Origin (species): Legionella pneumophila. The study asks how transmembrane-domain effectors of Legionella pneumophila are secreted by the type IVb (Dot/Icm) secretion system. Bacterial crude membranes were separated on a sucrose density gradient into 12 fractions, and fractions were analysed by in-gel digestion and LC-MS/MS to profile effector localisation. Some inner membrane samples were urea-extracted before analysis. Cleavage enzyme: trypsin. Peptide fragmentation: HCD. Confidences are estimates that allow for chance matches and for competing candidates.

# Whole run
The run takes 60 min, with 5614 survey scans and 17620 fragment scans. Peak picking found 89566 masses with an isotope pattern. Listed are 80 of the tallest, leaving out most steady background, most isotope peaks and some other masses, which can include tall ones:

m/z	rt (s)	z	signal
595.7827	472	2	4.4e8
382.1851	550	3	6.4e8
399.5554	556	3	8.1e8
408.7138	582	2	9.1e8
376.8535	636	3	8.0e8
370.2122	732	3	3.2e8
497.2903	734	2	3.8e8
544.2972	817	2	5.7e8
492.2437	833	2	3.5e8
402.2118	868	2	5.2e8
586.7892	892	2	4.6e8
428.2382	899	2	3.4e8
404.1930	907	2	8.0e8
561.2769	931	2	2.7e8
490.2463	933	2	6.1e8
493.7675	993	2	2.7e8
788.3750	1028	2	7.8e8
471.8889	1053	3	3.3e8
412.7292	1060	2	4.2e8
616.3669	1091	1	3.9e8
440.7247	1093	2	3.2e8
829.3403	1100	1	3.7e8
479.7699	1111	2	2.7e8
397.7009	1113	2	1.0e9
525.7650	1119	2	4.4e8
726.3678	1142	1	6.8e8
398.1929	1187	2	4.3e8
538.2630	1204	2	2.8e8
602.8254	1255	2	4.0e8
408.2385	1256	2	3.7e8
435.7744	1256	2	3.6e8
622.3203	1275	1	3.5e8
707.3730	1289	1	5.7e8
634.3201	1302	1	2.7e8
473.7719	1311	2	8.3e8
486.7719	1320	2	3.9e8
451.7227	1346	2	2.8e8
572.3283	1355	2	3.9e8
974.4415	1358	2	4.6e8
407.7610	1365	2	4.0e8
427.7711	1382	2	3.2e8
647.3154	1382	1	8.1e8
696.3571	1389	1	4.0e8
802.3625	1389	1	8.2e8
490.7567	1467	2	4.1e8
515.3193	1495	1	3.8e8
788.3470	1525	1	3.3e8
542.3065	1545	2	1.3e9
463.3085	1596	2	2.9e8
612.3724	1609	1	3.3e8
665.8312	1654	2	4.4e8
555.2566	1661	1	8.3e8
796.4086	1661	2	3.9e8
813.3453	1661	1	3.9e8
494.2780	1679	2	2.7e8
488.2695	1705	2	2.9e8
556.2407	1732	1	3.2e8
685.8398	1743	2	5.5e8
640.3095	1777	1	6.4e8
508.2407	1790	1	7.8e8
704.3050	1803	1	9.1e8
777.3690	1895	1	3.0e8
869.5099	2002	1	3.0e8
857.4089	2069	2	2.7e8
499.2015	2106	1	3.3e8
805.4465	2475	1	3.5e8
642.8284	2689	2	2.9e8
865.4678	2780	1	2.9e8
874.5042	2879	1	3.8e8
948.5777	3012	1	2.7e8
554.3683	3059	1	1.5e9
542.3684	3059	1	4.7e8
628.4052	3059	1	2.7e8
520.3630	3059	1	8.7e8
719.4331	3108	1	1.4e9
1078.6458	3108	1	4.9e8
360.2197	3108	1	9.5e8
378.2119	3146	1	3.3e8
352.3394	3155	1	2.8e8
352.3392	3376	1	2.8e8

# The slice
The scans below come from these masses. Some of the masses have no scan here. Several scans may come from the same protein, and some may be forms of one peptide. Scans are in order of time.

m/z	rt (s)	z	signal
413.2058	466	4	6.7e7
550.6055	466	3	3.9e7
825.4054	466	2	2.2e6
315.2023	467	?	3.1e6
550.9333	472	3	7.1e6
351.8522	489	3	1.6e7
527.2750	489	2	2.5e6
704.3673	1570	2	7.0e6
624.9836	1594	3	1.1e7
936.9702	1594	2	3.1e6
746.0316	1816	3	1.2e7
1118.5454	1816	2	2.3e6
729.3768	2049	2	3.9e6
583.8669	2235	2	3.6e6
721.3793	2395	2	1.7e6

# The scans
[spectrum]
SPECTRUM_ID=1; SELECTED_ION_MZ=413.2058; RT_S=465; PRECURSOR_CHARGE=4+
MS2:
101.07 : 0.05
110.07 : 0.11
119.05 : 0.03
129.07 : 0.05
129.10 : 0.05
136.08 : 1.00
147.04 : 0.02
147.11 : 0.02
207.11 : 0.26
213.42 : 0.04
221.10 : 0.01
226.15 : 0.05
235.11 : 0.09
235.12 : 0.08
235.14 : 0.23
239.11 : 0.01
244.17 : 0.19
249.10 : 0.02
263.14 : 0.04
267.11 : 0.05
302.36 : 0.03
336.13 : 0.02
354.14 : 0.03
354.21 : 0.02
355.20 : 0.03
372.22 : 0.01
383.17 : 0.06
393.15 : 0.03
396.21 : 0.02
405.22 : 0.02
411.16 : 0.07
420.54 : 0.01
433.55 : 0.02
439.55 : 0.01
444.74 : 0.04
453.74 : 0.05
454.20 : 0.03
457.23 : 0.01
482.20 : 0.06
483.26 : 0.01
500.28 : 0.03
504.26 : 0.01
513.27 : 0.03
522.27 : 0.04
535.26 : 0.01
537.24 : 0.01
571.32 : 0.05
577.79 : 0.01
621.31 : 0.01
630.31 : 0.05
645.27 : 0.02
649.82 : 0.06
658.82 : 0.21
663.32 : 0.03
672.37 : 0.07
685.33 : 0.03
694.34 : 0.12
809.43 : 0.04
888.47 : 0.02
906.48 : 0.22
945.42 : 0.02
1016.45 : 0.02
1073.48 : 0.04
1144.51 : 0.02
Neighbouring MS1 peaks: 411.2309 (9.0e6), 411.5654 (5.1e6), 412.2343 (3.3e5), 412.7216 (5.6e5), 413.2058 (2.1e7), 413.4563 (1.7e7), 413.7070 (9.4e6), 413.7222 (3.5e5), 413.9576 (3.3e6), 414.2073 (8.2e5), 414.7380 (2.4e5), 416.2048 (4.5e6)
Call: VYAGSEHPHTAQQPK, probability 0.99
From: Large ribosomal subunit protein uL13 (rplM, Q5ZS12)
Fragment ions:
101.07,immonium Q
110.07,immonium H
129.07,int. AG
129.10,y1-H2O
136.08,immonium Y
147.11,y1
207.11,int. YA-CO
221.10,int. HT-H2O
226.15,y2-H2O
235.11,int. YA
235.12,int. HP
235.14,a2
239.11,int. HT
244.17,y2
249.10,int. EH-H2O
263.14,b2
267.11,int. EH
336.13,int. SEH-H2O
354.14,int. SEH
354.21,y3-H2O
355.20,y3-NH3
372.22,y3
396.21,y7-H2O^2
405.22,y7^2
411.16,int. GSEH
420.54,y11^3
439.55,y12^3
444.74,y8-H2O^2
453.74,y8^2
483.26,y4-NH3
500.28,y4
513.27,y9-H2O^2
522.27,y9^2
535.26,int. PHTAQ
571.32,y5
577.79,y10-H2O^2
621.31,y11-H2O^2
630.31,y11^2
649.82,y12-H2O^2
658.82,y12^2
663.32,int. PHTAQQ
672.37,y6
685.33,y13-H2O^2
694.34,y13^2
809.43,y7
888.47,y8-H2O
906.48,y8

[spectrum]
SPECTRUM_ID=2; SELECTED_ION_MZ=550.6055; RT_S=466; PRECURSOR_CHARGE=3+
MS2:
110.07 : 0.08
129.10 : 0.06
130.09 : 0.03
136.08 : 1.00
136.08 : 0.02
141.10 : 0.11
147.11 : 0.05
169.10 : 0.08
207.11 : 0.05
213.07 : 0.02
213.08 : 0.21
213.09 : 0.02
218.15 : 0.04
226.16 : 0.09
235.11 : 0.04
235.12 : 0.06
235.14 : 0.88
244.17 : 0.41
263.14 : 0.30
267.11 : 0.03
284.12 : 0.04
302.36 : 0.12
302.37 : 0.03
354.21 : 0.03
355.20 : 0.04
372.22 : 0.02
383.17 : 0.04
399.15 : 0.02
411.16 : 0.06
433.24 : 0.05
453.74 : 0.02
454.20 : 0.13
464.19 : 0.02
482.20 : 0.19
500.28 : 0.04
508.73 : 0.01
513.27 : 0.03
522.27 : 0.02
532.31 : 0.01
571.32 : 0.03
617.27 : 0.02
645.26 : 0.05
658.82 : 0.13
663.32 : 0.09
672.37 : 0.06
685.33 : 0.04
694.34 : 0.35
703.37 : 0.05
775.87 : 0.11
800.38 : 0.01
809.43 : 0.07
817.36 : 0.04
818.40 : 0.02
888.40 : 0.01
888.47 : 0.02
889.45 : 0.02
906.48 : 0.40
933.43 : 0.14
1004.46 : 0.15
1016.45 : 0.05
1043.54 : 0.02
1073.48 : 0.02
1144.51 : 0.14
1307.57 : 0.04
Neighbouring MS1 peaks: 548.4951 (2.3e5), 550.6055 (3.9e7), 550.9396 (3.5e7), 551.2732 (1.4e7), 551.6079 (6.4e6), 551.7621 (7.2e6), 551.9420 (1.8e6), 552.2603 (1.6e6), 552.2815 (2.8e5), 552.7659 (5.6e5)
The same neutral mass as scan 1, in a different charge state and at about the same time. Shared peaks include scan 1's y5, y6, y7, y8, y8^2, y9^2, y12^2 and y13^2.
Call: VYAGSEHPHTAQQPK, probability 0.99
From: Large ribosomal subunit protein uL13 (rplM, Q5ZS12)
Fragment ions:
110.07,immonium H
129.10,y1-H2O
130.09,y1-NH3
136.08,immonium Y
147.11,y1
207.11,int. YA-CO
226.16,y2-H2O
235.11,int. YA
235.12,int. HP
235.14,a2
244.17,y2
263.14,b2
267.11,int. EH
354.21,y3-H2O
355.20,y3-NH3
372.22,y3
411.16,int. GSEH
453.74,y8^2
500.28,y4
513.27,y9-H2O^2
522.27,y9^2
571.32,y5
658.82,y12^2
663.32,int. PHTAQQ
672.37,y6
685.33,y13-H2O^2
694.34,y13^2
775.87,y14^2
809.43,y7
888.47,y8-H2O
889.45,y8-NH3
906.48,y8
1043.54,y9

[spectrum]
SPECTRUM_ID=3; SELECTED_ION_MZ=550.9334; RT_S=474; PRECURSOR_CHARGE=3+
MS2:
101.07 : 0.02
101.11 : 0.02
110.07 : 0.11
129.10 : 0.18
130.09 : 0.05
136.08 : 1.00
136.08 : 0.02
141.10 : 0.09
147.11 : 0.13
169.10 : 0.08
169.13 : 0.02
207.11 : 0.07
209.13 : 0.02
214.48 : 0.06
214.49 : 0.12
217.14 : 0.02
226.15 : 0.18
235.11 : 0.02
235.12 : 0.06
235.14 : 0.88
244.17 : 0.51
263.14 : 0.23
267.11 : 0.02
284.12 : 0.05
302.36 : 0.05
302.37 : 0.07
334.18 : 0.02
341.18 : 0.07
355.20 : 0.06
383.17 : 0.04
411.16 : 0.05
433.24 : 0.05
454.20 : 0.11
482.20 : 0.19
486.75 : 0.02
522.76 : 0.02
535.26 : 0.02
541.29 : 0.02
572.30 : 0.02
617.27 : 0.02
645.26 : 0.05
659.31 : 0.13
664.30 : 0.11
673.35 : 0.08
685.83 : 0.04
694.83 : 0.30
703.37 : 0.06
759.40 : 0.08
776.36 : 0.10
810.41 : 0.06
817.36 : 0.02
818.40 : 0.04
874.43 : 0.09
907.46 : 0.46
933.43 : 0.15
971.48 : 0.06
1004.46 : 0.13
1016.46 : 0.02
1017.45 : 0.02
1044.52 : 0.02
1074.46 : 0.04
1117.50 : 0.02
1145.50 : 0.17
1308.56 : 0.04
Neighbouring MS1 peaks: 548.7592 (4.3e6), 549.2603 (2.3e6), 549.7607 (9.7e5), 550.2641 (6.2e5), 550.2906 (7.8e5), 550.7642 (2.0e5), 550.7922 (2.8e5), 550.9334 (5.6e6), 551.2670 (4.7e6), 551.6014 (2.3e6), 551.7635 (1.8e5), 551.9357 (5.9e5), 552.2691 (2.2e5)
Compared with scan 2, this peptide measures about 0.98 Da heavier. Recurring here: scan 2's b2, y1 and y2. Shifted by that mass: scan 2's y5 to 572.30, y6 to 673.35, y7 to 810.41, y8 to 907.46, y9 to 1044.52.
Call: VYAGSEHPHTAQQ(+0.98)PK, probability 0.60 / VYAGSEHPHTAQ(+0.98)QPK, probability 0.40
From: Large ribosomal subunit protein uL13 (rplM, Q5ZS12)
Fragment ions, assuming the first:
101.07,immonium Q
101.11,immonium K
110.07,immonium H
129.10,y1-H2O
130.09,y1-NH3
136.08,immonium Y
147.11,y1
207.11,int. YA-CO
226.15,y2-H2O
235.11,int. YA
235.12,int. HP
235.14,a2
244.17,y2
263.14,b2
267.11,int. EH
334.18,b3
355.20,y3-H2O
411.16,int. GSEH
522.76,y9^2
535.26,int. PHTAQ
572.30,y5
659.31,y12^2
664.30,int. PHTAQQ(+0.98)
673.35,y6
685.83,y13-H2O^2
694.83,y13^2
776.36,y14^2
810.41,y7
907.46,y8
1044.52,y9

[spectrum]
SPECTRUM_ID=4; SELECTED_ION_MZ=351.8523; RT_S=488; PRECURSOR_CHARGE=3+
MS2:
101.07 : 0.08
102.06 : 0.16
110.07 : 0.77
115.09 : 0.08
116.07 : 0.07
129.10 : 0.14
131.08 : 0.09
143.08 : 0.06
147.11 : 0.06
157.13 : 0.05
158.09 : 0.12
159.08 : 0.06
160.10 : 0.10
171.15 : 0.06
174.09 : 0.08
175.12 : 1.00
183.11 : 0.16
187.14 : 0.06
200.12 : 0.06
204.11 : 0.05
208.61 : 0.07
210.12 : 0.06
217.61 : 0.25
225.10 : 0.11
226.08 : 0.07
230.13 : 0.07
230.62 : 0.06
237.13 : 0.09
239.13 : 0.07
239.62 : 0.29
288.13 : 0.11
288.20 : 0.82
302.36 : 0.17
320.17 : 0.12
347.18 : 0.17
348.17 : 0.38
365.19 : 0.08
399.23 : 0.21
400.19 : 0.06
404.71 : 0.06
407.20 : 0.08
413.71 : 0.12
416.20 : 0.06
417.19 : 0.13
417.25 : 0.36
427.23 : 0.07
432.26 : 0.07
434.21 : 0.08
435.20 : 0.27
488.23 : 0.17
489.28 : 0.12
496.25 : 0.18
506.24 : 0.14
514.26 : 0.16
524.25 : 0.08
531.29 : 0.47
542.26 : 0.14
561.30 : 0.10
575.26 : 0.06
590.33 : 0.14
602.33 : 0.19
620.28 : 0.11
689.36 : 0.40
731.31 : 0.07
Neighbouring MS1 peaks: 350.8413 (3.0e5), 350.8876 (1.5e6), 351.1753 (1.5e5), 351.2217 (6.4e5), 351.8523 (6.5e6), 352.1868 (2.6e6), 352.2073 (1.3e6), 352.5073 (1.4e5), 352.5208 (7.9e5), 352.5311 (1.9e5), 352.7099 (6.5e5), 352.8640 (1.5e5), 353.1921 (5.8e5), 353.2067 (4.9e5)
Call: QVHSANELR, probability 0.99
From: NAD(P) transhydrogenase subunit beta (pntB, Q5ZX58)
Fragment ions:
101.07,a1
102.06,immonium E
110.07,immonium H
131.08,int. SA-CO
158.09,y1-NH3
159.08,int. SA
174.09,b3-H2O^2
175.12,y1
200.12,y3-H2O^2
210.12,b2-H2O
217.61,b4-H2O^2
225.10,int. HS
237.13,int. VH
288.20,y2
347.18,b3-H2O
348.17,b3-NH3
365.19,b3
399.23,y3-H2O
404.71,y7-H2O^2
413.71,y7^2
417.25,y3
434.21,b4-H2O
435.20,b4-NH3
506.24,b5-NH3
514.26,y4-NH3
531.29,y4
602.33,y5
620.28,b6-NH3
689.36,y6

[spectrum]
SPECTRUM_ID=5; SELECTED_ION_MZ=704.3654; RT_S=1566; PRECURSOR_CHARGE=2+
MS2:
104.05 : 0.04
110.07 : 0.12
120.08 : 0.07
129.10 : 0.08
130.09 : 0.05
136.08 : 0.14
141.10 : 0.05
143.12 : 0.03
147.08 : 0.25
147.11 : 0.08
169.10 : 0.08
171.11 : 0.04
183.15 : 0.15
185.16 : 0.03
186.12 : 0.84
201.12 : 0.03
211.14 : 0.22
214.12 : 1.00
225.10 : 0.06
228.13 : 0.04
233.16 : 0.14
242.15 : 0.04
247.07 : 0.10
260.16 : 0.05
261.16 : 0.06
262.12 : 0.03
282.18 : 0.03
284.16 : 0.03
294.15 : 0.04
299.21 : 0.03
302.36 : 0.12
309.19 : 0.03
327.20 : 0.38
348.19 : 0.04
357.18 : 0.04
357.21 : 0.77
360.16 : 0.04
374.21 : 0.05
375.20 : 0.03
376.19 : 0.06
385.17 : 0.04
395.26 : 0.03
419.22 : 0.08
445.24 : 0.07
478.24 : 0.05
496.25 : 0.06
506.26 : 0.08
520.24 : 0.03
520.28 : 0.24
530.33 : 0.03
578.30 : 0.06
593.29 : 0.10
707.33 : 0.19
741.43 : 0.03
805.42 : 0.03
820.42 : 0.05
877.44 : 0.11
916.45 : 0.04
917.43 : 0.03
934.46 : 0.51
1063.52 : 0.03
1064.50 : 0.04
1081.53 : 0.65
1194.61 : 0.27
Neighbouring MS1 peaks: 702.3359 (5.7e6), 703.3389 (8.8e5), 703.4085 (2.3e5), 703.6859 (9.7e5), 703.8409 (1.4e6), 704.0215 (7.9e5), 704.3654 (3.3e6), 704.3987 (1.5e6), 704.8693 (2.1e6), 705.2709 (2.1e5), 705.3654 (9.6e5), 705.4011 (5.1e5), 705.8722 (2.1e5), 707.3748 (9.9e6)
Call: NVIFGGINSSGNTK, probability 0.99
From: NAD(P) transhydrogenase subunit beta (pntB, Q5ZX58)
Fragment ions:
120.08,immonium F
129.10,y1-H2O
130.09,y1-NH3
143.12,int. GI-CO
147.11,y1
171.11,int. GI
186.12,a2
214.12,b2
228.13,int. IN
233.16,int. IF-CO
261.16,int. IF
262.12,int. FGG
299.21,a3
309.19,b3-H2O
327.20,b3
375.20,int. IFGG
419.22,y4
506.26,y5
593.29,y6
707.33,y7
820.42,y8
877.44,y9
916.45,y10-H2O
917.43,y10-NH3
934.46,y10
1063.52,y11-H2O
1064.50,y11-NH3
1081.53,y11
1194.61,y12

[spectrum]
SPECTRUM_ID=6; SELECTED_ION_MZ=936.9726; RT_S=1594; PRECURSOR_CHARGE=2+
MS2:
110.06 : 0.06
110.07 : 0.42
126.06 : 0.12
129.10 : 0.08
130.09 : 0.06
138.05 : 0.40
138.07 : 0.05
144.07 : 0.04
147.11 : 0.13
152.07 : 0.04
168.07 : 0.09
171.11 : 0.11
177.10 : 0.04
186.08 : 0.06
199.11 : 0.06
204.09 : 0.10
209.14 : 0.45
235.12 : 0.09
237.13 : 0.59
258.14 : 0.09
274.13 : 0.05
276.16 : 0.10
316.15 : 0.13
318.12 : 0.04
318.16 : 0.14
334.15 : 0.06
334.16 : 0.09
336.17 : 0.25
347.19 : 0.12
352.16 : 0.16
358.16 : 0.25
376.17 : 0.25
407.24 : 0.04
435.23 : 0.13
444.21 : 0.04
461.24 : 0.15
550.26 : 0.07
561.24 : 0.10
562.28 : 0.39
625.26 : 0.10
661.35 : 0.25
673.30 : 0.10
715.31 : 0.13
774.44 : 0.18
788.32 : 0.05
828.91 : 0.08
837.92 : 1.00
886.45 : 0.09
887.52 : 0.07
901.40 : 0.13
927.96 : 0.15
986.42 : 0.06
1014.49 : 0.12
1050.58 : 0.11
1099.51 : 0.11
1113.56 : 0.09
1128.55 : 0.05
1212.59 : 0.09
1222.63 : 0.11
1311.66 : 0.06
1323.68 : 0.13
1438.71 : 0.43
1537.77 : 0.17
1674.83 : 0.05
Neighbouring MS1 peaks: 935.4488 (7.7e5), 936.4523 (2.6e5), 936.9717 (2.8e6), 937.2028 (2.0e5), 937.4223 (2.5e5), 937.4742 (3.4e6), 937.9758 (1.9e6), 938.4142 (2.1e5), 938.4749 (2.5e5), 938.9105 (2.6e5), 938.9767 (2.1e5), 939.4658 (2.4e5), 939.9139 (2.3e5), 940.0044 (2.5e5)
Call: TPHVDTGDYIIVTNAEK, probability 0.99
From: Large ribosomal subunit protein uL13 (rplM, Q5ZS12)
Fragment ions:
110.07,immonium H
129.10,y1-H2O
130.09,y1-NH3
147.11,y1
171.11,a2
199.11,b2
209.14,int. HV-CO
235.12,int. PH
237.13,int. HV
258.14,y2-H2O
276.16,y2
316.15,int. VDT
318.16,b3-H2O
336.17,b3
347.19,y3
352.16,int. HVD
407.24,a4
435.23,b4
444.21,y4-NH3
461.24,y4
550.26,b5
562.28,y5
661.35,y6
774.44,y7
828.91,y15-H2O^2
837.92,y15^2
886.45,y16^2
887.52,y8
927.96,prec-H2O^2
986.42,b9
1050.58,y9
1099.51,b10
1212.59,b11
1222.63,y11
1311.66,b12
1323.68,y12
1438.71,y13
1537.77,y14
1674.83,y15

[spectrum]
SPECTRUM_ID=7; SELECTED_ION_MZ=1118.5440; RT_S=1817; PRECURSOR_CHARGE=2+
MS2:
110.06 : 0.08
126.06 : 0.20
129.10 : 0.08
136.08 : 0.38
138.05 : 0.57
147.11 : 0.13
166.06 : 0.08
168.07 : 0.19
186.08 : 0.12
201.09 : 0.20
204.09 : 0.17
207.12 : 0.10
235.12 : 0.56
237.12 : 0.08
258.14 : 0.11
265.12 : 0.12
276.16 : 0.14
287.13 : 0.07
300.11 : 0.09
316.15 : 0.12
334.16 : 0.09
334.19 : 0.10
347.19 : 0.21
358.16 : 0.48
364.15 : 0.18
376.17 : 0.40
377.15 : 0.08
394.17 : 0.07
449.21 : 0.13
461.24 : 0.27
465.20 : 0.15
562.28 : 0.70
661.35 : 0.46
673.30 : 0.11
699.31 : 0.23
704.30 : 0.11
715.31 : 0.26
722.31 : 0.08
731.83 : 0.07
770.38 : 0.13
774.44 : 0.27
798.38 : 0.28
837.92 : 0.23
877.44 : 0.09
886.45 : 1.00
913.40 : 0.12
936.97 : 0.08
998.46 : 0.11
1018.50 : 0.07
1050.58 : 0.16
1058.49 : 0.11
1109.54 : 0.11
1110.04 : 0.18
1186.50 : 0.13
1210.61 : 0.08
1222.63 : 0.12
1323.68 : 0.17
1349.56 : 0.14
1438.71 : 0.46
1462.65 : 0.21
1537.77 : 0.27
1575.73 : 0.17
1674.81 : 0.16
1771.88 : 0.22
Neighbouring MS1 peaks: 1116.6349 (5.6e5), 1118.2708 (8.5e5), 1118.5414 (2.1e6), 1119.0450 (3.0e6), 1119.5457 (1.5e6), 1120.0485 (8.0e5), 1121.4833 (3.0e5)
Relative to scan 6, the neutral mass is about 363.14 Da heavier. Recurring here: that scan's y6, y7, y9, y11, y12, y13, y14 and y16^2. Moved by the same mass: scan 6's b3 to 699.31 (b6 here), b4 to 798.38 (b7 here), b5 to 913.40 (b8 here), b9 to 1349.56 (b12 here), b10 to 1462.65 (b13 here).
Call: AEYTPHVDTGDYIIVTNAEK, probability 0.99
From: Large ribosomal subunit protein uL13 (rplM, Q5ZS12)
Fragment ions:
129.10,y1-H2O
136.08,immonium Y
147.11,y1
201.09,b2
207.12,int. PH-CO
235.12,int. PH
237.12,int. YT-CO
258.14,y2-H2O
265.12,int. YT
276.16,y2
287.13,int. TNA
316.15,int. VDT
334.19,int. PHV
347.19,y3
364.15,b3
449.21,int. PHVD
461.24,y4
465.20,b4
562.28,y5
661.35,y6
699.31,b6
731.83,b13^2
770.38,a7
774.44,y7
798.38,b7
877.44,y16-H2O^2
886.45,y16^2
913.40,b8
936.97,y17^2
1018.50,y18^2
1050.58,y9
1109.54,prec-H2O^2
1110.04,prec-NH3^2
1186.50,b11
1222.63,y11
1323.68,y12
1349.56,b12
1438.71,y13
1462.65,b13
1537.77,y14
1575.73,b14
1674.81,b15
1771.88,y16

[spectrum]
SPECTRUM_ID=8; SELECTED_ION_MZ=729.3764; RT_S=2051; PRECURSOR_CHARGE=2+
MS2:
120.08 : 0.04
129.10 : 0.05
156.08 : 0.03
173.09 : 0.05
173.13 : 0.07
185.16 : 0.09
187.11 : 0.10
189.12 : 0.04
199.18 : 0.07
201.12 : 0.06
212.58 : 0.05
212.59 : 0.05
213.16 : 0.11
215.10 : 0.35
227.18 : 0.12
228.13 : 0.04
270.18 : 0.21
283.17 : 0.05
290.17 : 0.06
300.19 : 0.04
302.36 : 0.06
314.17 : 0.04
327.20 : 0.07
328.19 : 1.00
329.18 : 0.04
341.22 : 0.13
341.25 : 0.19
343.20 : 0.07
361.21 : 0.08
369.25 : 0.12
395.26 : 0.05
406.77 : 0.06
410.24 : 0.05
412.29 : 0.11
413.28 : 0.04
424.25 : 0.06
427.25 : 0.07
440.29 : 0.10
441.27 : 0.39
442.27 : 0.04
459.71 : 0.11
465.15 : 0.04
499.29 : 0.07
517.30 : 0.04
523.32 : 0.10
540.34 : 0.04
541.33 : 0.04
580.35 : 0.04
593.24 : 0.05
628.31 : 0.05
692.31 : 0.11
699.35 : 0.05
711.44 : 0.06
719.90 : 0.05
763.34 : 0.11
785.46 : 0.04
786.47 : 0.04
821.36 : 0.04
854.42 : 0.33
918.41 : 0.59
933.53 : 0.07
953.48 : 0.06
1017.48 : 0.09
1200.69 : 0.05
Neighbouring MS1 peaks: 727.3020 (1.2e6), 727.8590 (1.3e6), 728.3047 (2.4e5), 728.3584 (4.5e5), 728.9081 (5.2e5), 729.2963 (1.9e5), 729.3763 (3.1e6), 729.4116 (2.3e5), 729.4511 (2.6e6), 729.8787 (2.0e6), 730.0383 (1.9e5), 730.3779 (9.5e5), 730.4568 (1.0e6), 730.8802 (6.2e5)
Call: DVIIVPGYGM(+15.99)AVAH, probability 0.80
From: NAD(P) transhydrogenase subunit beta (pntB, Q5ZX58), if the peptide is right
Fragment ions:
156.08,y1
185.16,int. VI-CO
187.11,a2
199.18,int. II-CO
213.16,int. VI
215.10,b2
227.18,int. II
300.19,a3
328.19,b3
413.28,a4
441.27,b4
459.71,y9^2
540.34,b5
593.24,int. PGYGM(+15.99)A
821.36,y8
854.42,y9-CH4SO
918.41,y9
953.48,y10-CH4SO
1017.48,y10

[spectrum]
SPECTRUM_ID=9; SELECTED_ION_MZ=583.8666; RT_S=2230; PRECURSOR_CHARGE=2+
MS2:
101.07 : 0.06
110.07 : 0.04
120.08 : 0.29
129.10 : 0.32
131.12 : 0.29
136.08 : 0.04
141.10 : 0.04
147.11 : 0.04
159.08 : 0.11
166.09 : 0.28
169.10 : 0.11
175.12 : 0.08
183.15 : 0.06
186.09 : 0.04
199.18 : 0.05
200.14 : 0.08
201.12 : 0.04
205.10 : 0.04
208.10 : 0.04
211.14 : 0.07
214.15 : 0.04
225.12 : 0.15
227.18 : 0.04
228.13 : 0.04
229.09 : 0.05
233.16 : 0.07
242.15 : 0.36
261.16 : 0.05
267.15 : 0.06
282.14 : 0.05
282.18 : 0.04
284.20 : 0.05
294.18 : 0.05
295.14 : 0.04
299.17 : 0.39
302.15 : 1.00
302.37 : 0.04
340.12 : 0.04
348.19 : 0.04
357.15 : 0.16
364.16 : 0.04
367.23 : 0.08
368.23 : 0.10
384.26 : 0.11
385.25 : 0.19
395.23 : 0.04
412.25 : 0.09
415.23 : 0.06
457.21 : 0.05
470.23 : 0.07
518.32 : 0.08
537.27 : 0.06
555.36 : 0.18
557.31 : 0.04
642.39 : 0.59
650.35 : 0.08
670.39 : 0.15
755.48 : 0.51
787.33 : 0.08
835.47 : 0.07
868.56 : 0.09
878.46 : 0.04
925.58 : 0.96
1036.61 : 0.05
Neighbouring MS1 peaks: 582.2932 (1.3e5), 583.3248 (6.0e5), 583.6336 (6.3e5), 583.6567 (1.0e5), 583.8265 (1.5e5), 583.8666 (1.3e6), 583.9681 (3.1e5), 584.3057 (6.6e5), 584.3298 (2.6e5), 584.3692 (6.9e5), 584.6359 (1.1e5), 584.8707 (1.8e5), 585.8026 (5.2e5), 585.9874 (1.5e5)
Call: LQGLISGIPIR, probability 0.99
From: NAD(P) transhydrogenase subunit beta (pntB, Q5ZX58)
Fragment ions:
101.07,immonium Q
175.12,y1
183.15,int. IP-CO
186.09,int. QG
199.18,int. LI-CO
201.12,int. IS
211.14,int. IP
214.15,a2
225.12,b2-NH3
227.18,int. LI
242.15,b2
282.14,b3-NH3
284.20,int. GLI
299.17,b3
368.23,y3-NH3
384.26,a4
385.25,y3
395.23,b4-NH3
412.25,b4
518.32,y10-H2O^2
555.36,y5
642.39,y6
755.48,y7
868.56,y8
925.58,y9
1036.61,y10-NH3

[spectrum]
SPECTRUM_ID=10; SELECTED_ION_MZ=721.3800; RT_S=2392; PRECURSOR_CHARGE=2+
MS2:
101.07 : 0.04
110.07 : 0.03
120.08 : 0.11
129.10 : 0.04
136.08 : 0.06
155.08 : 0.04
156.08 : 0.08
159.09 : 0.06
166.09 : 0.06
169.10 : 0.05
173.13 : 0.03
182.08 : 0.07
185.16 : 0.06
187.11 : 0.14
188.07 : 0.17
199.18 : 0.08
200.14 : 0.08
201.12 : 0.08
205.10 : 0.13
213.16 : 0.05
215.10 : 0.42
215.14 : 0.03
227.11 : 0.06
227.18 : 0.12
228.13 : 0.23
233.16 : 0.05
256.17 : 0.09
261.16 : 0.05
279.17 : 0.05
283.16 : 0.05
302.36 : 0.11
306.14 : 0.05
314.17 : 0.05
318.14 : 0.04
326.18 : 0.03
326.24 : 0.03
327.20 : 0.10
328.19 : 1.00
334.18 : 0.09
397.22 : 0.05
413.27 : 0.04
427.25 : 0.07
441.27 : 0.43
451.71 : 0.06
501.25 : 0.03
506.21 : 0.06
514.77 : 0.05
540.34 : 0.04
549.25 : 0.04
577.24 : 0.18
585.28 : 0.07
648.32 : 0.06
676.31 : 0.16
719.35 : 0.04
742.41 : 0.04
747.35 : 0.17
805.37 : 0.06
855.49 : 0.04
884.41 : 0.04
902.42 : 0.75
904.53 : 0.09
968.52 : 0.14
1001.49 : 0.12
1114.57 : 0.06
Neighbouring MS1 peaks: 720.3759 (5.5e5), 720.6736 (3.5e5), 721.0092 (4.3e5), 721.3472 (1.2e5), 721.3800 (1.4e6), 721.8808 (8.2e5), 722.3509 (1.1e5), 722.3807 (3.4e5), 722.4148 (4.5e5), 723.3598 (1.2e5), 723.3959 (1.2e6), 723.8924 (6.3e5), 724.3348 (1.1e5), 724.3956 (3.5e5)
Call: DVIIVPGYGMAVAH, probability 0.99
From: NAD(P) transhydrogenase subunit beta (pntB, Q5ZX58)
Fragment ions:
110.07,immonium H
136.08,immonium Y
155.08,int. PG
156.08,y1
185.16,int. VI-CO
187.11,a2
199.18,int. II-CO
213.16,int. VI
215.10,b2
227.11,y2
227.18,int. II
318.14,int. PGY
326.18,y3
326.24,int. VII
328.19,b3
397.22,y4
413.27,a4
441.27,b4
451.71,y9^2
501.25,y10^2
506.21,int. PGYGM
540.34,b5
577.24,int. PGYGMA
585.28,y6
805.37,y8
902.42,y9
1001.49,y10
1114.57,y11

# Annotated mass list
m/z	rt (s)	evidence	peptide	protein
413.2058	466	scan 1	VYAGSEHPHTAQQPK	rplM
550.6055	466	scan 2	VYAGSEHPHTAQQPK	rplM
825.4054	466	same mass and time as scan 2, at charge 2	VYAGSEHPHTAQQPK	rplM
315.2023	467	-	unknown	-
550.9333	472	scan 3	VYAGSEHPHTAQQ(+0.98)PK (site uncertain)	rplM
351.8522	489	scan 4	QVHSANELR	pntB
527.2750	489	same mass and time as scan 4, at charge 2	QVHSANELR	pntB
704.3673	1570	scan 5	NVIFGGINSSGNTK	pntB
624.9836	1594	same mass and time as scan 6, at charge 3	TPHVDTGDYIIVTNAEK	rplM
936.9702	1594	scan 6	TPHVDTGDYIIVTNAEK	rplM
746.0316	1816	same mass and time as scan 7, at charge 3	AEYTPHVDTGDYIIVTNAEK	rplM
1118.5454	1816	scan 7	AEYTPHVDTGDYIIVTNAEK	rplM
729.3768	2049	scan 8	DVIIVPGYGM(+15.99)AVAH (uncertain)	pntB, if the peptide is right
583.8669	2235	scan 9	LQGLISGIPIR	pntB
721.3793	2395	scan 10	DVIIVPGYGMAVAH	pntB

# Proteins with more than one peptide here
- Scans 1, 2, 3, 6 and 7: 3 peptides of Large ribosomal subunit protein uL13 (rplM, Q5ZS12). These scans cover residues 42-61 and 124-138 of its 144 residues.
- Scans 4, 5, 9 and 10: 4 peptides of NAD(P) transhydrogenase subunit beta (pntB, Q5ZX58). These scans cover residues 156-166, 275-297 and 316-329 of its 473 residues. Scan 8 may belong here too.